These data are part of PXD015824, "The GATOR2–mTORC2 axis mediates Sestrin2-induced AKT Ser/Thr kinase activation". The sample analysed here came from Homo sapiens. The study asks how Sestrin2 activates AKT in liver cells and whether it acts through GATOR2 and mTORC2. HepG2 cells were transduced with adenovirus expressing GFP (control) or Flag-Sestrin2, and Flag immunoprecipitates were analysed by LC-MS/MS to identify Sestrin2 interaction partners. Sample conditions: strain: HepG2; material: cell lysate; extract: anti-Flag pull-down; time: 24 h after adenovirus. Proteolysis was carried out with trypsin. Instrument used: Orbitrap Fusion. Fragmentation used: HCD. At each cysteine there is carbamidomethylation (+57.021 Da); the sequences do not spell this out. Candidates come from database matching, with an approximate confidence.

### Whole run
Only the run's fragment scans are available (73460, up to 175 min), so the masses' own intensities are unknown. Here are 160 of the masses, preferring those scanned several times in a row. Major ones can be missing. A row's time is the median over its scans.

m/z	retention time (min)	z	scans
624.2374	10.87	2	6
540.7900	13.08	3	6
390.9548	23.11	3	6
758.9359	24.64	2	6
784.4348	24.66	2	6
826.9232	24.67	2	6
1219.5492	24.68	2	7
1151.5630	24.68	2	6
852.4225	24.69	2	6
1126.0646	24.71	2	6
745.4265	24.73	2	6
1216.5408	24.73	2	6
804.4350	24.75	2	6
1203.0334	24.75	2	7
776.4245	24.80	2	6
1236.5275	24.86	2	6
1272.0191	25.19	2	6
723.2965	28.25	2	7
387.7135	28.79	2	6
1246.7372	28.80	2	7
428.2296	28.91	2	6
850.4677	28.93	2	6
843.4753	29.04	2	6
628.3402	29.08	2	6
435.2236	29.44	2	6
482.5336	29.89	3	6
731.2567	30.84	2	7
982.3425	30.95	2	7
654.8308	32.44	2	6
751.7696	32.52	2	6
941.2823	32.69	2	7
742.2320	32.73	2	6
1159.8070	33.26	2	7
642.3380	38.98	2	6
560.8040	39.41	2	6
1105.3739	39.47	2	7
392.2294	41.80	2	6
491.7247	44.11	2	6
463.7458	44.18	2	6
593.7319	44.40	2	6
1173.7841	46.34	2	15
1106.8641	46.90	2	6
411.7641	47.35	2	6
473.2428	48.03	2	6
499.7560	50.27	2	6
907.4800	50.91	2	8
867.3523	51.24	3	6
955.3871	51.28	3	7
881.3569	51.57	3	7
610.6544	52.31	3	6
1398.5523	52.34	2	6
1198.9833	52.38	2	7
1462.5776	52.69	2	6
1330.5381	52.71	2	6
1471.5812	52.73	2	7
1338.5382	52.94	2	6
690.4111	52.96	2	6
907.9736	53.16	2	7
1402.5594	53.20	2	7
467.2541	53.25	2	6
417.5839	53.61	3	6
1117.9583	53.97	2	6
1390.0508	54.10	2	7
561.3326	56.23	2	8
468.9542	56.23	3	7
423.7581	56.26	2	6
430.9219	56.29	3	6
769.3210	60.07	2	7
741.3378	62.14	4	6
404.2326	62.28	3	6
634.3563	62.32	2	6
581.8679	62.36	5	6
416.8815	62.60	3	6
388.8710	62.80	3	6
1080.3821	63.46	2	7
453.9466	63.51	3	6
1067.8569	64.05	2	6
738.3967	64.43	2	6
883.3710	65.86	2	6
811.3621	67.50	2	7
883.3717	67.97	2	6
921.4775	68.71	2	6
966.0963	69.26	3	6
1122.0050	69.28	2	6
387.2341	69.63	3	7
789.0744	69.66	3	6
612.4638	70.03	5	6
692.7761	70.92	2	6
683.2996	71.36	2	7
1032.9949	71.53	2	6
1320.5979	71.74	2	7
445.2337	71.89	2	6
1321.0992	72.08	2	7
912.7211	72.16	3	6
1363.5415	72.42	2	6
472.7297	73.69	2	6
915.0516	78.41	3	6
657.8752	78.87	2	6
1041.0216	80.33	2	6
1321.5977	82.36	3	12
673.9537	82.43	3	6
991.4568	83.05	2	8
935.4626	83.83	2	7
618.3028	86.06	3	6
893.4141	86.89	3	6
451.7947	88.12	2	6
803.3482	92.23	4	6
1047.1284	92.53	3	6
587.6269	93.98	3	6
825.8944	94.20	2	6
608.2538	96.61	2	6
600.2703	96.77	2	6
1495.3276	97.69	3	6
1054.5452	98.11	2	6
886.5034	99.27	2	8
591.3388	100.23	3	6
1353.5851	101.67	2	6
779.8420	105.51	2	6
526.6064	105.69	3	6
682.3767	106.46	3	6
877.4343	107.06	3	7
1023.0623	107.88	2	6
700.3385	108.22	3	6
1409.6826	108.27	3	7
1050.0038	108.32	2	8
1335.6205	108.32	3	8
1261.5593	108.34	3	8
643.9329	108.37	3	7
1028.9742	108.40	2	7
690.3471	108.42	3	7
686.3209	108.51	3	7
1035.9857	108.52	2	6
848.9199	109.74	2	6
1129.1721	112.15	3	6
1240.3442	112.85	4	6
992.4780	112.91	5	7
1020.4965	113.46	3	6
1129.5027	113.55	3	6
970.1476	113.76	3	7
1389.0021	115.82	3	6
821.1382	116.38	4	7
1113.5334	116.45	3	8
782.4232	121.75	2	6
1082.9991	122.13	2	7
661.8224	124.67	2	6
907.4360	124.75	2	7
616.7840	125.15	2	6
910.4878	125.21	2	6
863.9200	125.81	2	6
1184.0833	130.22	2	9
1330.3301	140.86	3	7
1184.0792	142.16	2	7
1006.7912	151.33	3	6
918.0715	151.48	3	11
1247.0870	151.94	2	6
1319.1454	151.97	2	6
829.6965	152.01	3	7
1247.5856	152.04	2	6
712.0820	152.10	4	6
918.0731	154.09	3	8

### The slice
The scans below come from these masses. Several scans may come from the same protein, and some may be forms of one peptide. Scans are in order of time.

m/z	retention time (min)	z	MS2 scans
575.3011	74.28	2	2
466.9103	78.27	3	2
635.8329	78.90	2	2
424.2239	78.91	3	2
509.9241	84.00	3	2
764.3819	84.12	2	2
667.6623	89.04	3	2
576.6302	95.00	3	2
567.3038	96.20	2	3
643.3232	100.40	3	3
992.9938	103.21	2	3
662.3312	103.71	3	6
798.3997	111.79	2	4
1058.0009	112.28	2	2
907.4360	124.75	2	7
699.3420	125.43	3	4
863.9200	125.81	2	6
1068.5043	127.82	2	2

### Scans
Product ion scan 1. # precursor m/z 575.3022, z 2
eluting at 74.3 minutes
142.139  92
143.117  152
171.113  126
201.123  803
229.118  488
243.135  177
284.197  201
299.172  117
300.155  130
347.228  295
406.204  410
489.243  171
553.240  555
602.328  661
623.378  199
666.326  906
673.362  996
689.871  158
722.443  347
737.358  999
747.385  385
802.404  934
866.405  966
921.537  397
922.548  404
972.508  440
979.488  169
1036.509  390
Best candidate: LGLEALM[Oxidation]SSGR
ID confidence: very high, 99%
Close rivals: -
Peak assignments:
142.139  92 <n/a>
143.117  152 <a2>
171.113  126 <b2>
201.123  803 <n/a>
229.118  488 <n/a>
243.135  177 <internal LE>
284.197  201 <b3>
299.172  117 <n/a>
300.155  130 <internal GLE>
347.228  295 <n/a>
406.204  410 <y4>
489.243  171 <y5-CH4SO>
553.240  555 <y5>
602.328  661 <y6-CH4SO>
623.378  199 <n/a>
666.326  906 <y6>
673.362  996 <y7-CH4SO>
689.871  158 <n/a>
722.443  347 <n/a>
737.358  999 <y7>
747.385  385 <n/a>
802.404  934 <y8-CH4SO>
866.405  966 <y8>
921.537  397 <n/a>
922.548  404 <n/a>
972.508  440 <y10-CH4SO>
979.488  169 <y9>
1036.509  390 <y10>

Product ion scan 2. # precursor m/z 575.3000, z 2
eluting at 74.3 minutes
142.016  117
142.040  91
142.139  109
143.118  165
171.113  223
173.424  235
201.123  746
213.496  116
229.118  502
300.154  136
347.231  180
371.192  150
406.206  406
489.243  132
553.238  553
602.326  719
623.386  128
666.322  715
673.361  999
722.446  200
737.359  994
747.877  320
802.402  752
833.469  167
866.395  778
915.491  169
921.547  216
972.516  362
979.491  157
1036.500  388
Same precursor as scan 1 and at about the same time. Recurring here: that scan's b2, y4, y5, y6, y7, y8, y9 and y10.
Best candidate: LGLEALM[Oxidation]SSGR
ID confidence: very high, 99%
Close rivals: -
Peak assignments:
142.016  117 <n/a>
142.040  91 <n/a>
142.139  109 <n/a>
143.118  165 <a2>
171.113  223 <b2>
173.424  235 <n/a>
201.123  746 <n/a>
213.496  116 <n/a>
229.118  502 <n/a>
300.154  136 <internal GLE>
347.231  180 <n/a>
371.192  150 <internal GLEA>
406.206  406 <y4>
489.243  132 <y5-CH4SO>
553.238  553 <y5>
602.326  719 <y6-CH4SO>
623.386  128 <n/a>
666.322  715 <y6>
673.361  999 <y7-CH4SO>
722.446  200 <n/a>
737.359  994 <y7>
747.877  320 <n/a>
802.402  752 <y8-CH4SO>
833.469  167 <n/a>
866.395  778 <y8>
915.491  169 <y9-CH4SO>
921.547  216 <n/a>
972.516  362 <n/a>
979.491  157 <y9>
1036.500  388 <y10>

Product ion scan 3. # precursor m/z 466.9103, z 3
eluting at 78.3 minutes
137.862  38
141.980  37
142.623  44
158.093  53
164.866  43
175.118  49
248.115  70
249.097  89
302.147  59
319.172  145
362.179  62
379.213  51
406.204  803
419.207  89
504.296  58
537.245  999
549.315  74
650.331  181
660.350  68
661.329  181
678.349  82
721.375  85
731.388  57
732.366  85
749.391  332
Best candidate: QHLGLEALMSSGR
ID confidence: very high, 99%
Close rivals: -
Peak assignments:
137.862  38 <n/a>
141.980  37 <n/a>
142.623  44 <n/a>
158.093  53 <y1-NH3>
164.866  43 <n/a>
175.118  49 <y1>
248.115  70 <b2-H2O>
249.097  89 <b2-NH3>
302.147  59 <y3-NH3>
319.172  145 <y3>
362.179  62 <b3-NH3>
379.213  51 <b3>
406.204  803 <y4>
419.207  89 <b4-NH3>
504.296  58 <n/a>
537.245  999 <y5>
549.315  74 <b5>
650.331  181 <y6>
660.350  68 <b6-H2O>
661.329  181 <b6-NH3>
678.349  82 <b6>
721.375  85 <y7>
731.388  57 <b7-H2O>
732.366  85 <b7-NH3>
749.391  332 <b7>

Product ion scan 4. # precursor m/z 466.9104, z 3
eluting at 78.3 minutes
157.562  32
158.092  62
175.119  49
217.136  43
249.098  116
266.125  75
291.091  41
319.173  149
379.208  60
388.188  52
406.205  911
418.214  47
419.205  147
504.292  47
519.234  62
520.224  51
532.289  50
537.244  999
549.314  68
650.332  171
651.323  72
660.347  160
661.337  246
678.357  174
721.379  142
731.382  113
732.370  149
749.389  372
Same precursor as scan 3 and at about the same time. Shared peaks include scan 3's b5, b6, b7, y1, y3, y4, y5 and y6.
Best candidate: QHLGLEALMSSGR
ID confidence: very high, 99%
Close rivals: -
Peak assignments:
157.562  32 <n/a>
158.092  62 <y1-NH3>
175.119  49 <y1>
217.136  43 <n/a>
249.098  116 <b2-NH3>
266.125  75 <b2>
291.091  41 <n/a>
319.173  149 <y3>
379.208  60 <b3>
388.188  52 <y4-H2O>
406.205  911 <y4>
418.214  47 <b4-H2O>
419.205  147 <b4-NH3>
504.292  47 <n/a>
519.234  62 <y5-H2O>
520.224  51 <y5-NH3>
532.289  50 <b5-NH3>
537.244  999 <y5>
549.314  68 <b5>
650.332  171 <y6>
651.323  72 <n/a>
660.347  160 <b6-H2O>
661.337  246 <b6-NH3>
678.357  174 <b6>
721.379  142 <n/a>
731.382  113 <b7-H2O>
732.370  149 <b7-NH3>
749.389  372 <b7>

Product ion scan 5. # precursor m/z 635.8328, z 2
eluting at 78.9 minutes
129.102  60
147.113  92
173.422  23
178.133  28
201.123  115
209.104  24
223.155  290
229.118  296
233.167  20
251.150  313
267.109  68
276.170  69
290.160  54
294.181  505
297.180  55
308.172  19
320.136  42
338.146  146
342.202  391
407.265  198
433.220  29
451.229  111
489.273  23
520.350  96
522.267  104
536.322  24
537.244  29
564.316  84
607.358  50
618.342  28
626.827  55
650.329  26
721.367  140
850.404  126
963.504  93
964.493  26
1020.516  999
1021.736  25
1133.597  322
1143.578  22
Relative to scan 3, the neutral mass is about 128.06 Da lighter. Shared peaks include that scan's y5, y6 and y7. Shifted by that mass: scan 3's b3 to 251.150 (b2 here).
Best candidate: HLGLEALMSSGR
ID confidence: very high, 99%
Close rivals: -
Peak assignments:
129.102  60 <n/a>
147.113  92 <n/a>
173.422  23 <n/a>
178.133  28 <n/a>
201.123  115 <n/a>
209.104  24 <n/a>
223.155  290 <a2>
229.118  296 <n/a>
233.167  20 <n/a>
251.150  313 <b2>
267.109  68 <n/a>
276.170  69 <n/a>
290.160  54 <b3-H2O>
294.181  505 <n/a>
297.180  55 <n/a>
308.172  19 <b3>
320.136  42 <n/a>
338.146  146 <n/a>
342.202  391 <n/a>
407.265  198 <n/a>
433.220  29 <n/a>
451.229  111 <n/a>
489.273  23 <n/a>
520.350  96 <n/a>
522.267  104 <n/a>
536.322  24 <n/a>
537.244  29 <y5>
564.316  84 <n/a>
607.358  50 <n/a>
618.342  28 <n/a>
626.827  55 <precursor-H2O++>
650.329  26 <y6>
721.367  140 <y7>
850.404  126 <y8>
963.504  93 <n/a>
964.493  26 <n/a>
1020.516  999 <y10>
1021.736  25 <n/a>
1133.597  322 <y11>
1143.578  22 <n/a>

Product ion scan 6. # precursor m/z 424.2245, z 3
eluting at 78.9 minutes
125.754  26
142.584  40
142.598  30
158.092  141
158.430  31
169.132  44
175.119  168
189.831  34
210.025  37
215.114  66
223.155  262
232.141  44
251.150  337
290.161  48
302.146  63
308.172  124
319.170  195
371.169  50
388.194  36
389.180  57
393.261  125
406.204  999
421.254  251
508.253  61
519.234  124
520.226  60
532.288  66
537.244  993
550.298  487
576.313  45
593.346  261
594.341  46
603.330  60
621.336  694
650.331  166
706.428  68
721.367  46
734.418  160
The same neutral mass as scan 5, at another charge and at about the same time. Recurring here: scan 5's b2, b3, y5, y6 and y7.
Best candidate: HLGLEALMSSGR
ID confidence: very high, 99%
Close rivals: -
Peak assignments:
125.754  26 <n/a>
142.584  40 <n/a>
142.598  30 <n/a>
158.092  141 <y1-NH3>
158.430  31 <n/a>
169.132  44 <n/a>
175.119  168 <y1>
189.831  34 <n/a>
210.025  37 <n/a>
215.114  66 <y2-NH3>
223.155  262 <a2>
232.141  44 <y2>
251.150  337 <b2>
290.161  48 <b3-H2O>
302.146  63 <y3-NH3>
308.172  124 <b3>
319.170  195 <y3>
371.169  50 <n/a>
388.194  36 <y4-H2O>
389.180  57 <y4-NH3>
393.261  125 <a4>
406.204  999 <y4>
421.254  251 <b4>
508.253  61 <n/a>
519.234  124 <y5-H2O>
520.226  60 <n/a>
532.288  66 <b5-H2O>
537.244  993 <y5>
550.298  487 <b5>
576.313  45 <n/a>
593.346  261 <n/a>
594.341  46 <n/a>
603.330  60 <b6-H2O>
621.336  694 <b6>
650.331  166 <y6>
706.428  68 <a7>
721.367  46 <y7>
734.418  160 <b7>

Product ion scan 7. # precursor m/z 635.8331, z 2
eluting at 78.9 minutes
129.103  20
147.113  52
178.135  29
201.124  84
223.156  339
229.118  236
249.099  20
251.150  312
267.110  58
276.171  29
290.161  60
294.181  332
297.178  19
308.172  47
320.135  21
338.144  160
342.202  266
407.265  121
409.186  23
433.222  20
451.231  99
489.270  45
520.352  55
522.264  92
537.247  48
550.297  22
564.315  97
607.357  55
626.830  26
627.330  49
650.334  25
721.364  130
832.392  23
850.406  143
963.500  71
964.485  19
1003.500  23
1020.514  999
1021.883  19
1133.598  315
The same neutral mass as scan 6, at another charge and at about the same time. Shared peaks include that scan's b2, b3, b5, y5, y6 and y7.
Best candidate: HLGLEALMSSGR
ID confidence: very high, 99%
Close rivals: -
Peak assignments:
129.103  20 <n/a>
147.113  52 <n/a>
178.135  29 <n/a>
201.124  84 <n/a>
223.156  339 <a2>
229.118  236 <n/a>
249.099  20 <n/a>
251.150  312 <b2>
267.110  58 <n/a>
276.171  29 <n/a>
290.161  60 <b3-H2O>
294.181  332 <n/a>
297.178  19 <n/a>
308.172  47 <b3>
320.135  21 <n/a>
338.144  160 <n/a>
342.202  266 <n/a>
407.265  121 <n/a>
409.186  23 <n/a>
433.222  20 <n/a>
451.231  99 <n/a>
489.270  45 <n/a>
520.352  55 <n/a>
522.264  92 <n/a>
537.247  48 <y5>
550.297  22 <b5>
564.315  97 <n/a>
607.357  55 <n/a>
626.830  26 <precursor-H2O++>
627.330  49 <n/a>
650.334  25 <y6>
721.364  130 <y7>
832.392  23 <y8-H2O>
850.406  143 <y8>
963.500  71 <y9>
964.485  19 <n/a>
1003.500  23 <y10-NH3>
1020.514  999 <y10>
1021.883  19 <n/a>
1133.598  315 <y11>

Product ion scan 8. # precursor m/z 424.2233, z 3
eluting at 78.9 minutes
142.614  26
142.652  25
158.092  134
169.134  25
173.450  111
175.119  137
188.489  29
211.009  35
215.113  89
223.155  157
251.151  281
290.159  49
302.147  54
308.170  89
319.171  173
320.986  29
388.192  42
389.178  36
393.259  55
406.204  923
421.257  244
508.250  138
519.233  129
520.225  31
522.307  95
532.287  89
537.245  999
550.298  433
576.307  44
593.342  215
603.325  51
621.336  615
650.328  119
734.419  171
The same neutral mass as scan 5, in a different charge state and at about the same time. Recurring here: that scan's b2, b3, y5 and y6.
Best candidate: HLGLEALMSSGR
ID confidence: very high, 99%
Close rivals: -
Peak assignments:
142.614  26 <n/a>
142.652  25 <n/a>
158.092  134 <y1-NH3>
169.134  25 <n/a>
173.450  111 <n/a>
175.119  137 <y1>
188.489  29 <n/a>
211.009  35 <n/a>
215.113  89 <y2-NH3>
223.155  157 <a2>
251.151  281 <b2>
290.159  49 <b3-H2O>
302.147  54 <y3-NH3>
308.170  89 <b3>
319.171  173 <y3>
320.986  29 <n/a>
388.192  42 <y4-H2O>
389.178  36 <y4-NH3>
393.259  55 <a4>
406.204  923 <y4>
421.257  244 <b4>
508.250  138 <n/a>
519.233  129 <y5-H2O>
520.225  31 <n/a>
522.307  95 <a5>
532.287  89 <b5-H2O>
537.245  999 <y5>
550.298  433 <b5>
576.307  44 <n/a>
593.342  215 <a6>
603.325  51 <b6-H2O>
621.336  615 <b6>
650.328  119 <y6>
734.419  171 <b7>

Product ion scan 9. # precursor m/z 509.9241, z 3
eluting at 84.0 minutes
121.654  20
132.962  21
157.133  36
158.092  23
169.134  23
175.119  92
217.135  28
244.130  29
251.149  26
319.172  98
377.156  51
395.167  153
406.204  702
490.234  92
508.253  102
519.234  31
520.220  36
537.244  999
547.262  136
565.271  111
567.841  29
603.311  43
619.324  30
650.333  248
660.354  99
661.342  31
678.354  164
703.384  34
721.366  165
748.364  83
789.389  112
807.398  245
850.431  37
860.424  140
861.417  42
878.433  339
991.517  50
Relative to scan 4, the neutral mass is about 129.04 Da heavier. Shared peaks include that scan's y1, y3, y4, y5 and y6. Shifted by that mass: that scan's b2 to 395.167 (b3 here), b3 to 508.253 (b4 here), b5 to 678.354 (b6 here), b6 to 807.398 (b7 here), b7 to 878.433 (b8 here).
Best candidate: EQHLGLEALMSSGR
ID confidence: very high, 99%
Close rivals: -
Peak assignments:
121.654  20 <n/a>
132.962  21 <n/a>
157.133  36 <n/a>
158.092  23 <y1-NH3>
169.134  23 <n/a>
175.119  92 <y1>
217.135  28 <n/a>
244.130  29 <n/a>
251.149  26 <internal HL>
319.172  98 <y3>
377.156  51 <b3-H2O>
395.167  153 <b3>
406.204  702 <y4>
490.234  92 <n/a>
508.253  102 <b4>
519.234  31 <y5-H2O>
520.220  36 <y5-NH3>
537.244  999 <y5>
547.262  136 <b5-H2O>
565.271  111 <b5>
567.841  29 <n/a>
603.311  43 <n/a>
619.324  30 <n/a>
650.333  248 <y6>
660.354  99 <n/a>
661.342  31 <n/a>
678.354  164 <b6>
703.384  34 <n/a>
721.366  165 <y7>
748.364  83 <n/a>
789.389  112 <b7-H2O>
807.398  245 <b7>
850.431  37 <n/a>
860.424  140 <b8-H2O>
861.417  42 <b8-NH3>
878.433  339 <b8>
991.517  50 <b9>

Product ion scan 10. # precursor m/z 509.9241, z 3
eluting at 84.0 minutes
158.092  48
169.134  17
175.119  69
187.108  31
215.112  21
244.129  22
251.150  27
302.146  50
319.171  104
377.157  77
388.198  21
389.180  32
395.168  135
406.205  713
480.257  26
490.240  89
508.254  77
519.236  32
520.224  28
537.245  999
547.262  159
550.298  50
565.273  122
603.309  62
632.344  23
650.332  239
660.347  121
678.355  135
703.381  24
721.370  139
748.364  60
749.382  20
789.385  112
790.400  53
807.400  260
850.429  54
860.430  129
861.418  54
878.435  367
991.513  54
The same precursor as scan 9 and at about the same time. The peaks in common include scan 9's b8, b9, y1, y3, y4, y5, y6 and y7.
Best candidate: EQHLGLEALMSSGR
ID confidence: very high, 99%
Close rivals: -
Peak assignments:
158.092  48 <y1-NH3>
169.134  17 <n/a>
175.119  69 <y1>
187.108  31 <n/a>
215.112  21 <y2-NH3>
244.129  22 <n/a>
251.150  27 <internal HL>
302.146  50 <y3-NH3>
319.171  104 <y3>
377.157  77 <b3-H2O>
388.198  21 <y4-H2O>
389.180  32 <y4-NH3>
395.168  135 <b3>
406.205  713 <y4>
480.257  26 <a4>
490.240  89 <b4-H2O>
508.254  77 <b4>
519.236  32 <y5-H2O>
520.224  28 <y5-NH3>
537.245  999 <y5>
547.262  159 <b5-H2O>
550.298  50 <n/a>
565.273  122 <b5>
603.309  62 <n/a>
632.344  23 <n/a>
650.332  239 <y6>
660.347  121 <b6-H2O>
678.355  135 <b6>
703.381  24 <n/a>
721.370  139 <y7>
748.364  60 <n/a>
749.382  20 <n/a>
789.385  112 <b7-H2O>
790.400  53 <n/a>
807.400  260 <b7>
850.429  54 <n/a>
860.430  129 <b8-H2O>
861.418  54 <b8-NH3>
878.435  367 <b8>
991.513  54 <b9>

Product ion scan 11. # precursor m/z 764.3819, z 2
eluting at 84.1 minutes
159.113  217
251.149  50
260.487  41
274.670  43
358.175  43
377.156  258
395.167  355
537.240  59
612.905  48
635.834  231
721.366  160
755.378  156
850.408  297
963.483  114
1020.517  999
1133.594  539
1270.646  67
The same neutral mass as scan 9, at another charge and at about the same time. The peaks in common include scan 9's b3, y5 and y7.
Best candidate: EQHLGLEALMSSGR
ID confidence: very high, 99%
Close rivals: -
Peak assignments:
159.113  217 <n/a>
251.149  50 <internal HL>
260.487  41 <n/a>
274.670  43 <n/a>
358.175  43 <n/a>
377.156  258 <b3-H2O>
395.167  355 <b3>
537.240  59 <y5>
612.905  48 <n/a>
635.834  231 <y12++>
721.366  160 <y7>
755.378  156 <precursor-H2O++>
850.408  297 <y8>
963.483  114 <y9>
1020.517  999 <y10>
1133.594  539 <y11>
1270.646  67 <y12>

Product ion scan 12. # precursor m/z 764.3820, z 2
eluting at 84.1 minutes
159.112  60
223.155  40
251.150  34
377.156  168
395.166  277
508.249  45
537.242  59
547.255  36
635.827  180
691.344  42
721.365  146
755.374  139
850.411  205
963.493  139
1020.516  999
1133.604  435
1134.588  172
The same precursor as scan 11 and at about the same time. Shared peaks include that scan's b3, y5, y7, y8, y9, y10, y11 and y12++.
Best candidate: EQHLGLEALMSSGR
ID confidence: very high, 99%
Close rivals: -
Peak assignments:
159.112  60 <n/a>
223.155  40 <internal HL-CO>
251.150  34 <internal HL>
377.156  168 <b3-H2O>
395.166  277 <b3>
508.249  45 <b4>
537.242  59 <y5>
547.255  36 <b5-H2O>
635.827  180 <y12++>
691.344  42 <y13-NH3++>
721.365  146 <y7>
755.374  139 <precursor-H2O++>
850.411  205 <y8>
963.493  139 <y9>
1020.516  999 <y10>
1133.604  435 <y11>
1134.588  172 <n/a>

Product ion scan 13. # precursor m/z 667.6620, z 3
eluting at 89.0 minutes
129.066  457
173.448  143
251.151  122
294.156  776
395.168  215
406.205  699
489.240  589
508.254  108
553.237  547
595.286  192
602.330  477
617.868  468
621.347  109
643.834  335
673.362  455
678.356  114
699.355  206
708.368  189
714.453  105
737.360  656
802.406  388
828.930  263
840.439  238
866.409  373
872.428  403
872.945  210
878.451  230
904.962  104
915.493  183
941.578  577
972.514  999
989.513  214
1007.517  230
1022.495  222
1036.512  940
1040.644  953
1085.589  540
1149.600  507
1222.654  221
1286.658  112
Against scan 1, this peptide measures about 851.37 Da heavier. The peaks in common include that scan's y4, y5, y7, y8 and y10. Shifted by that mass: scan 1's b2 to 1022.495 (b10 here).
Best candidate: GAESLEQHLGLEALM[Oxidation]SSGR
ID confidence: very high, 99%
Close rivals: -
Peak assignments:
129.066  457 <b2>
173.448  143 <n/a>
251.151  122 <n/a>
294.156  776 <n/a>
395.168  215 <internal EQH>
406.205  699 <y4>
489.240  589 <y5-CH4SO>
508.254  108 <internal LEQH>
553.237  547 <y5>
595.286  192 <n/a>
602.330  477 <y6-CH4SO>
617.868  468 <n/a>
621.347  109 <n/a>
643.834  335 <y12++>
673.362  455 <y7-CH4SO>
678.356  114 <n/a>
699.355  206 <y13-NH3++>
708.368  189 <n/a>
714.453  105 <n/a>
737.360  656 <y7>
802.406  388 <y8-CH4SO>
828.930  263 <y15++>
840.439  238 <y16-CH4SO++>
866.409  373 <y8>
872.428  403 <y16++>
872.945  210 <n/a>
878.451  230 <n/a>
904.962  104 <n/a>
915.493  183 <y9-CH4SO>
941.578  577 <n/a>
972.514  999 <y10-CH4SO>
989.513  214 <n/a>
1007.517  230 <n/a>
1022.495  222 <b10>
1036.512  940 <y10>
1040.644  953 <n/a>
1085.589  540 <n/a>
1149.600  507 <y11>
1222.654  221 <y12-CH4SO>
1286.658  112 <y12>

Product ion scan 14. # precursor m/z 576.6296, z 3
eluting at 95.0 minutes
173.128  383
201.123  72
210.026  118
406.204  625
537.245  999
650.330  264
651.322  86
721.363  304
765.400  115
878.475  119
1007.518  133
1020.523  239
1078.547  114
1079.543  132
Relative to scan 9, the neutral mass is about 200.12 Da heavier. The peaks in common include that scan's y4, y5, y6 and y7. Moved by the same mass: scan 9's b5 to 765.400 (b7 here), b6 to 878.475 (b8 here), b7 to 1007.518 (b9 here), b8 to 1078.547 (b10 here).
Best candidate: SLEQHLGLEALMSSGR
ID confidence: very high, 99%
Close rivals: -
Peak assignments:
173.128  383 <a2>
201.123  72 <b2>
210.026  118 <n/a>
406.204  625 <y4>
537.245  999 <y5>
650.330  264 <y6>
651.322  86 <n/a>
721.363  304 <y7>
765.400  115 <b7>
878.475  119 <b8>
1007.518  133 <b9>
1020.523  239 <y10>
1078.547  114 <b10>
1079.543  132 <b10 isotope>

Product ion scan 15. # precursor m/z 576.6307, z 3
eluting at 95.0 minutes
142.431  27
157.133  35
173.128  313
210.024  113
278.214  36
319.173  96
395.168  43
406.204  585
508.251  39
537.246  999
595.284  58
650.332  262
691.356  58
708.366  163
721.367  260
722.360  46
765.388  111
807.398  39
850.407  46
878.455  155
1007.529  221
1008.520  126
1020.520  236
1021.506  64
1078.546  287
Same precursor as scan 14 and at about the same time. Shared peaks include scan 14's b7, b9, b10, y4, y5, y6, y7 and y10.
Best candidate: SLEQHLGLEALMSSGR
ID confidence: very high, 99%
Close rivals: -
Peak assignments:
142.431  27 <n/a>
157.133  35 <n/a>
173.128  313 <a2>
210.024  113 <n/a>
278.214  36 <n/a>
319.173  96 <y3>
395.168  43 <internal EQH>
406.204  585 <y4>
508.251  39 <internal LEQH>
537.246  999 <y5>
595.284  58 <b5>
650.332  262 <y6>
691.356  58 <y13-NH3++>
708.366  163 <b6>
721.367  260 <y7>
722.360  46 <n/a>
765.388  111 <b7>
807.398  39 <n/a>
850.407  46 <y8>
878.455  155 <n/a>
1007.529  221 <b9>
1008.520  126 <n/a>
1020.520  236 <y10>
1021.506  64 <n/a>
1078.546  287 <b10>

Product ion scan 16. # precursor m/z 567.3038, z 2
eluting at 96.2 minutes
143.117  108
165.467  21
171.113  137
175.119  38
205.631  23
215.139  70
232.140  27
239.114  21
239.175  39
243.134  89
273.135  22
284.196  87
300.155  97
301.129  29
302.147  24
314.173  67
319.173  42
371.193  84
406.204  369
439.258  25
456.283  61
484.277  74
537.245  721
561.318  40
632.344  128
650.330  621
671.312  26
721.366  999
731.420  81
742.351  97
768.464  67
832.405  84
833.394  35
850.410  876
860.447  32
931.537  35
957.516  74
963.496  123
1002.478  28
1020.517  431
Compared with scan 2, this peptide measures about 15.99 Da lighter. The peaks in common include scan 2's b2 and y4. Shifted by that mass: scan 2's y5 to 537.245, y6 to 650.330, y7 to 721.366, y8 to 850.410, y9 to 963.496.
Best candidate: LGLEALMSSGR
ID confidence: very high, 99%
Close rivals: -
Peak assignments:
143.117  108 <a2>
165.467  21 <n/a>
171.113  137 <b2>
175.119  38 <y1>
205.631  23 <n/a>
215.139  70 <internal LE-CO>
232.140  27 <y2>
239.114  21 <n/a>
239.175  39 <n/a>
243.134  89 <internal LE>
273.135  22 <n/a>
284.196  87 <b3>
300.155  97 <internal GLE>
301.129  29 <n/a>
302.147  24 <y3-NH3>
314.173  67 <internal LEA>
319.173  42 <y3>
371.193  84 <internal GLEA>
406.204  369 <y4>
439.258  25 <n/a>
456.283  61 <a5>
484.277  74 <b5>
537.245  721 <y5>
561.318  40 <n/a>
632.344  128 <n/a>
650.330  621 <y6>
671.312  26 <n/a>
721.366  999 <y7>
731.420  81 <n/a>
742.351  97 <n/a>
768.464  67 <n/a>
832.405  84 <y8-H2O>
833.394  35 <n/a>
850.410  876 <y8>
860.447  32 <n/a>
931.537  35 <n/a>
957.516  74 <n/a>
963.496  123 <y9>
1002.478  28 <n/a>
1020.517  431 <y10>

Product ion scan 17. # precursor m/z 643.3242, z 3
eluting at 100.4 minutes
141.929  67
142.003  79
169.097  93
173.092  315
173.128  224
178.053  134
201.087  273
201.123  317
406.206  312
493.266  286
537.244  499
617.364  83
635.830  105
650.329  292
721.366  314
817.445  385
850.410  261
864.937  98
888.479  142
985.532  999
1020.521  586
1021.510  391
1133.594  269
Relative to scan 15, the neutral mass is about 200.08 Da heavier. Recurring here: that scan's y4, y5, y6, y7, y8 and y10.
Best candidate: AESLEQHLGLEALMSSGR
ID confidence: very high, 99%
Close rivals: -
Peak assignments:
141.929  67 <n/a>
142.003  79 <n/a>
169.097  93 <n/a>
173.092  315 <a2>
173.128  224 <internal SL-CO>
178.053  134 <n/a>
201.087  273 <b2>
201.123  317 <internal SL>
406.206  312 <y4>
493.266  286 <n/a>
537.244  499 <y5>
617.364  83 <n/a>
635.830  105 <y12++>
650.329  292 <y6>
721.366  314 <y7>
817.445  385 <n/a>
850.410  261 <y8>
864.937  98 <n/a>
888.479  142 <n/a>
985.532  999 <n/a>
1020.521  586 <y10>
1021.510  391 <n/a>
1133.594  269 <y11>

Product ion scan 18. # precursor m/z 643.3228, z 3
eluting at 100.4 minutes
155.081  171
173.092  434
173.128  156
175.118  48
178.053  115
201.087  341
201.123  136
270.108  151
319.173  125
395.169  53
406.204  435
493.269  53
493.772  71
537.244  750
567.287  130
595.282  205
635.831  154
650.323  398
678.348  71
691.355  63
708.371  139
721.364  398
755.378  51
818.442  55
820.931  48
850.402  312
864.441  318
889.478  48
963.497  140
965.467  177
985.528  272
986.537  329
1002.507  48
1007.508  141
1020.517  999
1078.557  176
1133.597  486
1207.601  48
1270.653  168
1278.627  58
Same precursor as scan 17 and at about the same time. Shared peaks include that scan's y4, y5, y6, y7, y8, y10, y11 and y12++.
Best candidate: AESLEQHLGLEALMSSGR
ID confidence: very high, 99%
Close rivals: -
Peak assignments:
155.081  171 <n/a>
173.092  434 <a2>
173.128  156 <internal SL-CO>
175.118  48 <y1>
178.053  115 <n/a>
201.087  341 <b2>
201.123  136 <internal SL>
270.108  151 <b3-H2O>
319.173  125 <y3>
395.169  53 <internal EQH>
406.204  435 <y4>
493.269  53 <n/a>
493.772  71 <n/a>
537.244  750 <y5>
567.287  130 <n/a>
595.282  205 <n/a>
635.831  154 <y12++>
650.323  398 <y6>
678.348  71 <n/a>
691.355  63 <y13-NH3++>
708.371  139 <n/a>
721.364  398 <y7>
755.378  51 <y14-H2O++>
818.442  55 <n/a>
820.931  48 <y15++>
850.402  312 <y8>
864.441  318 <y16++>
889.478  48 <n/a>
963.497  140 <y9>
965.467  177 <b9>
985.528  272 <n/a>
986.537  329 <n/a>
1002.507  48 <y10-H2O>
1007.508  141 <n/a>
1020.517  999 <y10>
1078.557  176 <b10>
1133.597  486 <y11>
1207.601  48 <b11>
1270.653  168 <y12>
1278.627  58 <b12>

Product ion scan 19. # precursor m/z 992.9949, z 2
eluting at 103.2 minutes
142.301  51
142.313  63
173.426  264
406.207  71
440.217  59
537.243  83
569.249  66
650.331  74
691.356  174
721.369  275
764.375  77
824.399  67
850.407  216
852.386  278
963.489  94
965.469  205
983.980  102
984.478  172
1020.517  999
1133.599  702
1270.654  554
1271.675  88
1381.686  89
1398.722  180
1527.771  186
Against scan 13, this peptide measures about 15.99 Da lighter. The peaks in common include that scan's y4. Moved by the same mass: scan 13's y5 to 537.243, y7 to 721.369, y8 to 850.407, y10 to 1020.517, y11 to 1133.599.
Best candidate: GAESLEQHLGLEALMSSGR
ID confidence: very high, 99%
Close rivals: -
Peak assignments:
142.301  51 <n/a>
142.313  63 <n/a>
173.426  264 <n/a>
406.207  71 <y4>
440.217  59 <b5-H2O>
537.243  83 <y5>
569.249  66 <b6-H2O>
650.331  74 <y6>
691.356  174 <y13-NH3++>
721.369  275 <y7>
764.375  77 <y14++>
824.399  67 <n/a>
850.407  216 <y8>
852.386  278 <b8>
963.489  94 <y9>
965.469  205 <b9>
983.980  102 <precursor-H2O++>
984.478  172 <precursor-NH3++>
1020.517  999 <y10>
1133.599  702 <y11>
1270.654  554 <y12>
1271.675  88 <n/a>
1381.686  89 <y13-NH3>
1398.722  180 <y13>
1527.771  186 <y14>

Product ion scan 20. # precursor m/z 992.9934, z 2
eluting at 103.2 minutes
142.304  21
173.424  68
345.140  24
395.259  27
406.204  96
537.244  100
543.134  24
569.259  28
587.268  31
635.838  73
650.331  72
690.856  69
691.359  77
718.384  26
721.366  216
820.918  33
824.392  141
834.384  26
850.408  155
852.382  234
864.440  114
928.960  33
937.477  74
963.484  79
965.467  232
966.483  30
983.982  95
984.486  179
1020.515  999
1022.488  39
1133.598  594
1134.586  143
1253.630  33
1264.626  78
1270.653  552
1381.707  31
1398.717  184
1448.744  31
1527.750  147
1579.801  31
Same precursor as scan 19 and at about the same time. Recurring here: that scan's y7, y8, y9, y10, y11, y12, y13 and y14.
Best candidate: GAESLEQHLGLEALMSSGR
ID confidence: very high, 99%
Close rivals: -
Peak assignments:
142.304  21 <n/a>
173.424  68 <n/a>
345.140  24 <b4>
395.259  27 <n/a>
406.204  96 <y4>
537.244  100 <y5>
543.134  24 <n/a>
569.259  28 <b6-H2O>
587.268  31 <b6>
635.838  73 <y12++>
650.331  72 <y6>
690.856  69 <y13-H2O++>
691.359  77 <y13-H2O++ isotope>
718.384  26 <n/a>
721.366  216 <y7>
820.918  33 <y15++>
824.392  141 <a8>
834.384  26 <n/a>
850.408  155 <y8>
852.382  234 <b8>
864.440  114 <y16++>
928.960  33 <y17++>
937.477  74 <a9>
963.484  79 <y9>
965.467  232 <b9>
966.483  30 <n/a>
983.982  95 <precursor-H2O++>
984.486  179 <precursor-NH3++>
1020.515  999 <y10>
1022.488  39 <b10>
1133.598  594 <y11>
1134.586  143 <n/a>
1253.630  33 <y12-NH3>
1264.626  78 <b12>
1270.653  552 <y12>
1381.707  31 <n/a>
1398.717  184 <y13>
1448.744  31 <b14>
1527.750  147 <y14>
1579.801  31 <n/a>

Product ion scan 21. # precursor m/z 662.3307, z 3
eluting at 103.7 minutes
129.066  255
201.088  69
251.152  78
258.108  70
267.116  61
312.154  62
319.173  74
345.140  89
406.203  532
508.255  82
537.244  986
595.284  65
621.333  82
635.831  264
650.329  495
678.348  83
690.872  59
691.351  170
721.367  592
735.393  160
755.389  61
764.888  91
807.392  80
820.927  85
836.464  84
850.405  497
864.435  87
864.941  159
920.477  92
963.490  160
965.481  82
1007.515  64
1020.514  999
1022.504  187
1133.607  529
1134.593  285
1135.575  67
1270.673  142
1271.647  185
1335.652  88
Same neutral mass as scan 20, in a different charge state and at about the same time. The peaks in common include that scan's y8, y9, y10, y11, y12, y12++, y15++ and y16++.
Best candidate: GAESLEQHLGLEALMSSGR
ID confidence: very high, 99%
Close rivals: -
Peak assignments:
129.066  255 <b2>
201.088  69 <internal AE>
251.152  78 <internal HL>
258.108  70 <b3>
267.116  61 <n/a>
312.154  62 <n/a>
319.173  74 <y3>
345.140  89 <b4>
406.203  532 <y4>
508.255  82 <internal LEQH>
537.244  986 <y5>
595.284  65 <n/a>
621.333  82 <n/a>
635.831  264 <y12++>
650.329  495 <y6>
678.348  83 <n/a>
690.872  59 <n/a>
691.351  170 <y13-NH3++>
721.367  592 <y7>
735.393  160 <n/a>
755.389  61 <n/a>
764.888  91 <n/a>
807.392  80 <n/a>
820.927  85 <y15++>
836.464  84 <n/a>
850.405  497 <y8>
864.435  87 <y16++>
864.941  159 <y16++ isotope>
920.477  92 <n/a>
963.490  160 <y9>
965.481  82 <n/a>
1007.515  64 <n/a>
1020.514  999 <y10>
1022.504  187 <n/a>
1133.607  529 <y11>
1134.593  285 <n/a>
1135.575  67 <b11>
1270.673  142 <y12>
1271.647  185 <n/a>
1335.652  88 <b13>

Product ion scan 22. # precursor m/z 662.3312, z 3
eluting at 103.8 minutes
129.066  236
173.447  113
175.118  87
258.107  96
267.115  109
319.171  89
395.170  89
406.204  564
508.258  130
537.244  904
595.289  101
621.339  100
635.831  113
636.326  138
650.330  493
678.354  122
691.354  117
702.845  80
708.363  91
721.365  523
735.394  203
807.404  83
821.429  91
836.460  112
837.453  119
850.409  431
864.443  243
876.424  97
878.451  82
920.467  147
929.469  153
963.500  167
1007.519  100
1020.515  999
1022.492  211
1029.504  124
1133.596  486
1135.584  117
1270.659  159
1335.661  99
The same neutral mass as scan 20, in a different charge state. Shared peaks include that scan's y7, y8, y9, y10, y11, y12, y12++ and y16++.
Best candidate: GAESLEQHLGLEALMSSGR
ID confidence: very high, 99%
Close rivals: -
Peak assignments:
129.066  236 <b2>
173.447  113 <n/a>
175.118  87 <y1>
258.107  96 <b3>
267.115  109 <n/a>
319.171  89 <y3>
395.170  89 <internal EQH>
406.204  564 <y4>
508.258  130 <n/a>
537.244  904 <y5>
595.289  101 <n/a>
621.339  100 <n/a>
635.831  113 <y12++>
636.326  138 <n/a>
650.330  493 <y6>
678.354  122 <n/a>
691.354  117 <y13-NH3++>
702.845  80 <n/a>
708.363  91 <n/a>
721.365  523 <y7>
735.394  203 <n/a>
807.404  83 <n/a>
821.429  91 <n/a>
836.460  112 <n/a>
837.453  119 <n/a>
850.409  431 <y8>
864.443  243 <y16++>
876.424  97 <n/a>
878.451  82 <n/a>
920.467  147 <n/a>
929.469  153 <n/a>
963.500  167 <y9>
1007.519  100 <n/a>
1020.515  999 <y10>
1022.492  211 <b10>
1029.504  124 <n/a>
1133.596  486 <y11>
1135.584  117 <b11>
1270.659  159 <y12>
1335.661  99 <b13>

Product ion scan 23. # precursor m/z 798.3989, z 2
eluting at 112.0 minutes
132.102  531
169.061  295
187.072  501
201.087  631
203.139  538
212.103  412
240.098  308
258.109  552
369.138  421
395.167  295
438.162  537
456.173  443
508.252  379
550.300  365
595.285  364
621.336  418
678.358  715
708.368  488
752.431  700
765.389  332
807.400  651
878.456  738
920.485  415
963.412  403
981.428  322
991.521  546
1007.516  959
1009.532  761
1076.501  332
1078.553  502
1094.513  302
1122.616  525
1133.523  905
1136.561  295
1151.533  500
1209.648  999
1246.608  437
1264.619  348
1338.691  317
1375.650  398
Best candidate: EGAESLEQHLGLEAL
ID confidence: very high, 99%
Close rivals: -
Peak assignments:
132.102  531 <y1>
169.061  295 <b2-H2O>
187.072  501 <b2>
201.087  631 <internal AE>
203.139  538 <y2>
212.103  412 <n/a>
240.098  308 <b3-H2O>
258.109  552 <b3>
369.138  421 <b4-H2O>
395.167  295 <internal EQH>
438.162  537 <n/a>
456.173  443 <b5-H2O>
508.252  379 <internal LEQH>
550.300  365 <n/a>
595.285  364 <n/a>
621.336  418 <n/a>
678.358  715 <n/a>
708.368  488 <n/a>
752.431  700 <y7>
765.389  332 <n/a>
807.400  651 <n/a>
878.456  738 <n/a>
920.485  415 <n/a>
963.412  403 <b9-H2O>
981.428  322 <b9>
991.521  546 <y9-H2O>
1007.516  959 <n/a>
1009.532  761 <y9>
1076.501  332 <b10-H2O>
1078.553  502 <n/a>
1094.513  302 <b10>
1122.616  525 <y10>
1133.523  905 <b11-H2O>
1136.561  295 <n/a>
1151.533  500 <b11>
1209.648  999 <y11>
1246.608  437 <b12-H2O>
1264.619  348 <b12>
1338.691  317 <y12>
1375.650  398 <b13-H2O>

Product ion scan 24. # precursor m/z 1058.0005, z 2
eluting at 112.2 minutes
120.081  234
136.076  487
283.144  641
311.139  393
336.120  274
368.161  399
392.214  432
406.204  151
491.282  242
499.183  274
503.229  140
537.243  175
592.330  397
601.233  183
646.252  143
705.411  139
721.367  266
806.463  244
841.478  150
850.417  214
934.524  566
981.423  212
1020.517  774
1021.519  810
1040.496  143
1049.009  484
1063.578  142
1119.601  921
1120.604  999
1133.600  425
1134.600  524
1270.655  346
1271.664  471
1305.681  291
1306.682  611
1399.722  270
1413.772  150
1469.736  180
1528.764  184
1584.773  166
Against scan 19, this peptide measures about 130.01 Da heavier. Shared peaks include scan 19's y4, y5, y7, y8, y10, y11 and y12. Moved by the same mass: that scan's y13 to 1528.764 (y14 here).
Best candidate: EGAESLEQ[Deamidated]HLGLEALMSSGR
ID confidence: high, 85%
Close rivals: -
Peak assignments:
120.081  234 <n/a>
136.076  487 <n/a>
283.144  641 <n/a>
311.139  393 <n/a>
336.120  274 <n/a>
368.161  399 <n/a>
392.214  432 <n/a>
406.204  151 <y4>
491.282  242 <n/a>
499.183  274 <n/a>
503.229  140 <n/a>
537.243  175 <y5>
592.330  397 <n/a>
601.233  183 <n/a>
646.252  143 <n/a>
705.411  139 <n/a>
721.367  266 <y7>
806.463  244 <n/a>
841.478  150 <n/a>
850.417  214 <y8>
934.524  566 <n/a>
981.423  212 <n/a>
1020.517  774 <y10>
1021.519  810 <y10 isotope>
1040.496  143 <n/a>
1049.009  484 <precursor-H2O++>
1063.578  142 <n/a>
1119.601  921 <n/a>
1120.604  999 <n/a>
1133.600  425 <y11>
1134.600  524 <y11 isotope>
1270.655  346 <y12>
1271.664  471 <y12 isotope>
1305.681  291 <n/a>
1306.682  611 <n/a>
1399.722  270 <y13>
1413.772  150 <n/a>
1469.736  180 <n/a>
1528.764  184 <y14>
1584.773  166 <n/a>

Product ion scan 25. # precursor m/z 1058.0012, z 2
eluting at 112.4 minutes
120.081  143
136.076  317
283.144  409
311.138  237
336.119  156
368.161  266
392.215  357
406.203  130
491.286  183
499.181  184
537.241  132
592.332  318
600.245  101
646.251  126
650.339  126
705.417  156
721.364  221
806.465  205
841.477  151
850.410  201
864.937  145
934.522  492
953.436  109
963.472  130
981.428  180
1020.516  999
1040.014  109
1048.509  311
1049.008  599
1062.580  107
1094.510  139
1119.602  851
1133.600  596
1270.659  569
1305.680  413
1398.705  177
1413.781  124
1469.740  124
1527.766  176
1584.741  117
Best candidate: EGAESLEQHLGLEALMSSGR selected as M+1
ID confidence: high, 90%
Close rivals: -
Peak assignments:
120.081  143 <n/a>
136.076  317 <n/a>
283.144  409 <n/a>
311.138  237 <n/a>
336.119  156 <n/a>
368.161  266 <n/a>
392.215  357 <n/a>
406.203  130 <y4>
491.286  183 <n/a>
499.181  184 <n/a>
537.241  132 <y5>
592.332  318 <n/a>
600.245  101 <n/a>
646.251  126 <n/a>
650.339  126 <y6>
705.417  156 <n/a>
721.364  221 <y7>
806.465  205 <n/a>
841.477  151 <n/a>
850.410  201 <y8>
864.937  145 <n/a>
934.522  492 <n/a>
953.436  109 <a9>
963.472  130 <n/a>
981.428  180 <b9>
1020.516  999 <y10>
1040.014  109 <n/a>
1048.509  311 <precursor-H2O++>
1049.008  599 <precursor-NH3++>
1062.580  107 <n/a>
1094.510  139 <b10>
1119.602  851 <n/a>
1133.600  596 <y11>
1270.659  569 <y12>
1305.680  413 <n/a>
1398.705  177 <y13>
1413.781  124 <n/a>
1469.740  124 <n/a>
1527.766  176 <y14>
1584.741  117 <n/a>

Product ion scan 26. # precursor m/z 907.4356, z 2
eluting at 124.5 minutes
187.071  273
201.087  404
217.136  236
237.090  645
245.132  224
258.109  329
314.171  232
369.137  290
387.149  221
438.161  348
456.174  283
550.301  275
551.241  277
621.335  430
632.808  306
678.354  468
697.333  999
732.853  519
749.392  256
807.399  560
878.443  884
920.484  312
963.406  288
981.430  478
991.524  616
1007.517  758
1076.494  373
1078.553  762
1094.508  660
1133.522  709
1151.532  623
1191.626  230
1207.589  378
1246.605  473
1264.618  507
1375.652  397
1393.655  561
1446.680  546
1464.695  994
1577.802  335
Relative to scan 23, this peptide measures about 218.07 Da heavier. Recurring here: scan 23's b2, b3, b9, b10, b11 and b12.
Best candidate: EGAESLEQHLGLEALMS
ID confidence: very high, 99%
Close rivals: -
Peak assignments:
187.071  273 <b2>
201.087  404 <internal AE>
217.136  236 <internal LM-CO>
237.090  645 <y2>
245.132  224 <internal LM>
258.109  329 <b3>
314.171  232 <internal LEA>
369.137  290 <b4-H2O>
387.149  221 <b4>
438.161  348 <n/a>
456.174  283 <b5-H2O>
550.301  275 <n/a>
551.241  277 <n/a>
621.335  430 <n/a>
632.808  306 <b12++>
678.354  468 <n/a>
697.333  999 <b13++>
732.853  519 <b14++>
749.392  256 <n/a>
807.399  560 <n/a>
878.443  884 <n/a>
920.484  312 <n/a>
963.406  288 <b9-H2O>
981.430  478 <b9>
991.524  616 <n/a>
1007.517  758 <n/a>
1076.494  373 <b10-H2O>
1078.553  762 <n/a>
1094.508  660 <b10>
1133.522  709 <b11-H2O>
1151.532  623 <b11>
1191.626  230 <n/a>
1207.589  378 <n/a>
1246.605  473 <b12-H2O>
1264.618  507 <b12>
1375.652  397 <b13-H2O>
1393.655  561 <b13>
1446.680  546 <b14-H2O>
1464.695  994 <b14>
1577.802  335 <n/a>

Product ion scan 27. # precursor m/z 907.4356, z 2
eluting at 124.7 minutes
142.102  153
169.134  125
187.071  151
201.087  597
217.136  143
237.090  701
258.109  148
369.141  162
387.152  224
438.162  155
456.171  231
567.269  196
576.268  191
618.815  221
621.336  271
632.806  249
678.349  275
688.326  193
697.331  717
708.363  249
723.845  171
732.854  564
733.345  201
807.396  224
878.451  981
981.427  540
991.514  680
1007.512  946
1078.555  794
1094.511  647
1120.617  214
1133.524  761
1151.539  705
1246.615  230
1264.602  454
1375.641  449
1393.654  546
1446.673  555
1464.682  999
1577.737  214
Same precursor as scan 26 and at about the same time. Recurring here: scan 26's b11, b12, b12++, b13, b13++, b14, b14++ and y2.
Best candidate: EGAESLEQHLGLEALMS
ID confidence: very high, 99%
Close rivals: -
Peak assignments:
142.102  153 <n/a>
169.134  125 <n/a>
187.071  151 <b2>
201.087  597 <internal AE>
217.136  143 <n/a>
237.090  701 <y2>
258.109  148 <b3>
369.141  162 <b4-H2O>
387.152  224 <b4>
438.162  155 <n/a>
456.171  231 <b5-H2O>
567.269  196 <b11-H2O++>
576.268  191 <b11++>
618.815  221 <n/a>
621.336  271 <n/a>
632.806  249 <b12++>
678.349  275 <n/a>
688.326  193 <b13-H2O++>
697.331  717 <b13++>
708.363  249 <n/a>
723.845  171 <b14-H2O++>
732.854  564 <b14++>
733.345  201 <n/a>
807.396  224 <n/a>
878.451  981 <n/a>
981.427  540 <b9>
991.514  680 <n/a>
1007.512  946 <n/a>
1078.555  794 <n/a>
1094.511  647 <b10>
1120.617  214 <n/a>
1133.524  761 <b11-H2O>
1151.539  705 <b11>
1246.615  230 <b12-H2O>
1264.602  454 <b12>
1375.641  449 <b13-H2O>
1393.654  546 <b13>
1446.673  555 <b14-H2O>
1464.682  999 <b14>
1577.737  214 <n/a>

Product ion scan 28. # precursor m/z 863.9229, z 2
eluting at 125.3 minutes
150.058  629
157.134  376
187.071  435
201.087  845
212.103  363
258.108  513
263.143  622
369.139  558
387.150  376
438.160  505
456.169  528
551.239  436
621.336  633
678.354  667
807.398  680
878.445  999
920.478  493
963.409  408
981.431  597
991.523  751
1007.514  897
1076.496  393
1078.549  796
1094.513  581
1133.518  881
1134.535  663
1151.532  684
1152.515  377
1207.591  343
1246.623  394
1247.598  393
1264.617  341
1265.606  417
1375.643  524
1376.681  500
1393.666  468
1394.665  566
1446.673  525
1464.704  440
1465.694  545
Against scan 26, the neutral mass is about 87.03 Da lighter. The peaks in common include scan 26's b3, b4, b9, b10, b11, b12, b13 and b14.
Best candidate: EGAESLEQHLGLEALM
ID confidence: very high, 98%
Close rivals: -
Peak assignments:
150.058  629 <y1>
157.134  376 <n/a>
187.071  435 <b2>
201.087  845 <internal AE>
212.103  363 <n/a>
258.108  513 <b3>
263.143  622 <y2>
369.139  558 <b4-H2O>
387.150  376 <b4>
438.160  505 <n/a>
456.169  528 <b5-H2O>
551.239  436 <n/a>
621.336  633 <n/a>
678.354  667 <n/a>
807.398  680 <n/a>
878.445  999 <n/a>
920.478  493 <n/a>
963.409  408 <b9-H2O>
981.431  597 <b9>
991.523  751 <n/a>
1007.514  897 <n/a>
1076.496  393 <b10-H2O>
1078.549  796 <n/a>
1094.513  581 <b10>
1133.518  881 <b11-H2O>
1134.535  663 <n/a>
1151.532  684 <b11>
1152.515  377 <n/a>
1207.591  343 <n/a>
1246.623  394 <n/a>
1247.598  393 <b12-NH3>
1264.617  341 <b12>
1265.606  417 <n/a>
1375.643  524 <b13-H2O>
1376.681  500 <n/a>
1393.666  468 <b13>
1394.665  566 <b13 isotope>
1446.673  525 <n/a>
1464.704  440 <b14>
1465.694  545 <n/a>

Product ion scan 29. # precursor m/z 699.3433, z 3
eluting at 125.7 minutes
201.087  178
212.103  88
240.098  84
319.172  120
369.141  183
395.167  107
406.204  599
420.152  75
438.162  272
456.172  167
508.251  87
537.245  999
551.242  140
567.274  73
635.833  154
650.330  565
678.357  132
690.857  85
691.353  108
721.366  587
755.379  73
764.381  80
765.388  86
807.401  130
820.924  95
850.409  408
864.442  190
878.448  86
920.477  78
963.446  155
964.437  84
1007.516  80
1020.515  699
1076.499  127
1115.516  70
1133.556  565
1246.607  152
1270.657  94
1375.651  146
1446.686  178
Best candidate: EGAE[Dehydrated]SLEQHLGLEALMSSGR
ID confidence: low, 40%
Close rivals: E[Dehydrated]GAESLEQHLGLEALMSSGR, low, 40%
Positional isomers that this scan does not fully resolve.
Peak assignments under the best match:
201.087  178 <internal EA>
212.103  88 <n/a>
240.098  84 <b3-H2O>
319.172  120 <y3>
369.141  183 <b4>
395.167  107 <internal EQH>
406.204  599 <y4>
420.152  75 <n/a>
438.162  272 <b5-H2O>
456.172  167 <b5>
508.251  87 <internal LEQH>
537.245  999 <y5>
551.242  140 <b6-H2O>
567.274  73 <n/a>
635.833  154 <y12++>
650.330  565 <y6>
678.357  132 <n/a>
690.857  85 <y13-H2O++>
691.353  108 <y13-NH3++>
721.366  587 <y7>
755.379  73 <y14-H2O++>
764.381  80 <y14++>
765.388  86 <n/a>
807.401  130 <n/a>
820.924  95 <y15++>
850.409  408 <y8>
864.442  190 <y16++>
878.448  86 <n/a>
920.477  78 <n/a>
963.446  155 <n/a>
964.437  84 <n/a>
1007.516  80 <n/a>
1020.515  699 <y10>
1076.499  127 <b10>
1115.516  70 <b11-H2O>
1133.556  565 <n/a>
1246.607  152 <b12>
1270.657  94 <y12>
1375.651  146 <b13>
1446.686  178 <b14>

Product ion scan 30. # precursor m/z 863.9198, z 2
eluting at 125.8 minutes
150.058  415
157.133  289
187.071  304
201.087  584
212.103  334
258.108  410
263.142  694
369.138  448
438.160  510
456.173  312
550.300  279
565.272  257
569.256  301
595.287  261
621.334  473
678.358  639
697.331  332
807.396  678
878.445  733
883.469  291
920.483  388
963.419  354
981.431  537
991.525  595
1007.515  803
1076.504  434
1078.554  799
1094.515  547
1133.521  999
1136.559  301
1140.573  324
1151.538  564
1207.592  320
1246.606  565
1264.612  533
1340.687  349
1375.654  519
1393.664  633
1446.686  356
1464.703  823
Same precursor as scan 28 and at about the same time. Shared peaks include that scan's b9, b10, b11, b12, b13, b14, y1 and y2.
Best candidate: EGAESLEQHLGLEALM
ID confidence: very high, 99%
Close rivals: -
Peak assignments:
150.058  415 <y1>
157.133  289 <n/a>
187.071  304 <b2>
201.087  584 <internal AE>
212.103  334 <n/a>
258.108  410 <b3>
263.142  694 <y2>
369.138  448 <b4-H2O>
438.160  510 <n/a>
456.173  312 <b5-H2O>
550.300  279 <n/a>
565.272  257 <n/a>
569.256  301 <b6-H2O>
595.287  261 <n/a>
621.334  473 <n/a>
678.358  639 <n/a>
697.331  332 <b13++>
807.396  678 <n/a>
878.445  733 <n/a>
883.469  291 <y8>
920.483  388 <n/a>
963.419  354 <b9-H2O>
981.431  537 <b9>
991.525  595 <n/a>
1007.515  803 <n/a>
1076.504  434 <b10-H2O>
1078.554  799 <n/a>
1094.515  547 <b10>
1133.521  999 <b11-H2O>
1136.559  301 <n/a>
1140.573  324 <y10>
1151.538  564 <b11>
1207.592  320 <n/a>
1246.606  565 <b12-H2O>
1264.612  533 <b12>
1340.687  349 <y12>
1375.654  519 <b13-H2O>
1393.664  633 <b13>
1446.686  356 <b14-H2O>
1464.703  823 <b14>

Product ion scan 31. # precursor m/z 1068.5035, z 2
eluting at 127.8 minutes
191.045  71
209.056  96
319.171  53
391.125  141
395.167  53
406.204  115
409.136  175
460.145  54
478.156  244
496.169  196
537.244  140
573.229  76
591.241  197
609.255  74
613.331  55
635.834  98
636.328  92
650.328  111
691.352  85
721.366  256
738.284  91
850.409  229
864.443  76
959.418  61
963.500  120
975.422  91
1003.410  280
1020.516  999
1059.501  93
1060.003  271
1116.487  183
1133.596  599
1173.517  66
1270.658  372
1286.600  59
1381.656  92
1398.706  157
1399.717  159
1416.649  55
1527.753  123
Compared with scan 24, this peptide measures about 21.01 Da heavier. The peaks in common include scan 24's y4, y5, y7, y8, y10, y11 and y12.
Best candidate: EGAESLEQHLGLEALMSSGR with a sodium ion in place of a proton (+21.982 Da); the site is not settled
ID confidence: high, 90%
Close rivals: -
Peak assignments:
191.045  71 <b2-H2O>
209.056  96 <b2>
319.171  53 <y3>
391.125  141 <b4-H2O>
395.167  53 <internal EQH>
406.204  115 <y4>
409.136  175 <b4>
460.145  54 <n/a>
478.156  244 <b5-H2O>
496.169  196 <b5>
537.244  140 <y5>
573.229  76 <n/a>
591.241  197 <b6-H2O>
609.255  74 <b6>
613.331  55 <n/a>
635.834  98 <y12++>
636.328  92 <n/a>
650.328  111 <y6>
691.352  85 <y13-NH3++>
721.366  256 <y7>
738.284  91 <b7>
850.409  229 <y8>
864.443  76 <y16++>
959.418  61 <n/a>
963.500  120 <y9>
975.422  91 <n/a>
1003.410  280 <b9>
1020.516  999 <y10>
1059.501  93 <precursor-H2O++>
1060.003  271 <precursor-NH3++>
1116.487  183 <b10>
1133.596  599 <y11>
1173.517  66 <b11>
1270.658  372 <y12>
1286.600  59 <b12>
1381.656  92 <n/a>
1398.706  157 <y13>
1399.717  159 <y13 isotope>
1416.649  55 <n/a>
1527.753  123 <y14>

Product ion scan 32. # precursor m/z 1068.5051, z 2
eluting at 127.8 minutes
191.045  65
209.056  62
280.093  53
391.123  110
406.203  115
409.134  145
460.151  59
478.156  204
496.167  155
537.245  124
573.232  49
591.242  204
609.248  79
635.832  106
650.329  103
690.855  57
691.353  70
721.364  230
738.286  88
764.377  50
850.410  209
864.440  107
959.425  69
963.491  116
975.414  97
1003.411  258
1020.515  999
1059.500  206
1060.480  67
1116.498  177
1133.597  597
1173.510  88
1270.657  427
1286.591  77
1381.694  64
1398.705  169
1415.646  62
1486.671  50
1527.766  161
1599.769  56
The same precursor as scan 31 and at about the same time. Shared peaks include that scan's y9, y10, y11, y12, y12++, y13, y14 and y16++.
Best candidate: EGAESLEQHLGLEALMSSGR + a sodium ion in place of a proton (+21.982 Da) (site open)
ID confidence: high, 90%
Close rivals: -
Peak assignments:
191.045  65 <b2-H2O>
209.056  62 <b2>
280.093  53 <b3>
391.123  110 <b4-H2O>
406.203  115 <y4>
409.134  145 <b4>
460.151  59 <n/a>
478.156  204 <b5-H2O>
496.167  155 <b5>
537.245  124 <y5>
573.232  49 <n/a>
591.242  204 <b6-H2O>
609.248  79 <b6>
635.832  106 <y12++>
650.329  103 <y6>
690.855  57 <y13-H2O++>
691.353  70 <y13-NH3++>
721.364  230 <y7>
738.286  88 <b7>
764.377  50 <y14++>
850.410  209 <y8>
864.440  107 <y16++>
959.425  69 <n/a>
963.491  116 <y9>
975.414  97 <a9>
1003.411  258 <b9>
1020.515  999 <y10>
1059.500  206 <precursor-H2O++>
1060.480  67 <n/a>
1116.498  177 <b10>
1133.597  597 <y11>
1173.510  88 <b11>
1270.657  427 <y12>
1286.591  77 <b12>
1381.694  64 <y13-NH3>
1398.705  169 <y13>
1415.646  62 <b13>
1486.671  50 <b14>
1527.766  161 <y14>
1599.769  56 <b15>

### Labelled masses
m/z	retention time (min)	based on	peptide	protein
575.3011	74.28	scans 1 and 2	LGLEALM[Oxidation]SSGR	SESN2
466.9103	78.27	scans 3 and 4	QHLGLEALMSSGR	SESN2
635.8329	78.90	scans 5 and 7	HLGLEALMSSGR	SESN2
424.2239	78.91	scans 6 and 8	HLGLEALMSSGR	SESN2
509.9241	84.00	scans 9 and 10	EQHLGLEALMSSGR	SESN2
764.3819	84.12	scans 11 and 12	EQHLGLEALMSSGR	SESN2
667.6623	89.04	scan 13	GAESLEQHLGLEALM[Oxidation]SSGR	SESN2
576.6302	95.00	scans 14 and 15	SLEQHLGLEALMSSGR	SESN2
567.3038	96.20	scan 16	LGLEALMSSGR	SESN2
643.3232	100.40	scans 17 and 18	AESLEQHLGLEALMSSGR	SESN2
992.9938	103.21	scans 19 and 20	GAESLEQHLGLEALMSSGR	SESN2
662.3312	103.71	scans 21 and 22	GAESLEQHLGLEALMSSGR	SESN2
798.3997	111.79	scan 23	EGAESLEQHLGLEAL	SESN2
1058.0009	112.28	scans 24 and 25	EGAESLEQHLGLEALMSSGR selected as M+1	SESN2
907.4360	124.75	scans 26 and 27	EGAESLEQHLGLEALMS	SESN2
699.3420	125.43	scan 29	EGAE[Dehydrated]SLEQHLGLEALMSSGR (site uncertain)	SESN2
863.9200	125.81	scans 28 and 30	EGAESLEQHLGLEALM	SESN2
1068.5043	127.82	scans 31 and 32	EGAESLEQHLGLEALMSSGR, carrying a sodium ion in place of a proton (+21.982 Da) at an undetermined site	SESN2

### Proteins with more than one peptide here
- Scans 1, 2, 3, 4, 5, 6, 7, 8, 9, 10, 11, 12, 13, 14, 15, 16, 17, 18, 19, 20, 21, 22, 23, 24, 25, 26, 27, 28, 29, 30, 31 and 32: 11 peptides of Sestrin-2 (SESN2, P58004). These scans cover residues 56-75 of its 480 residues.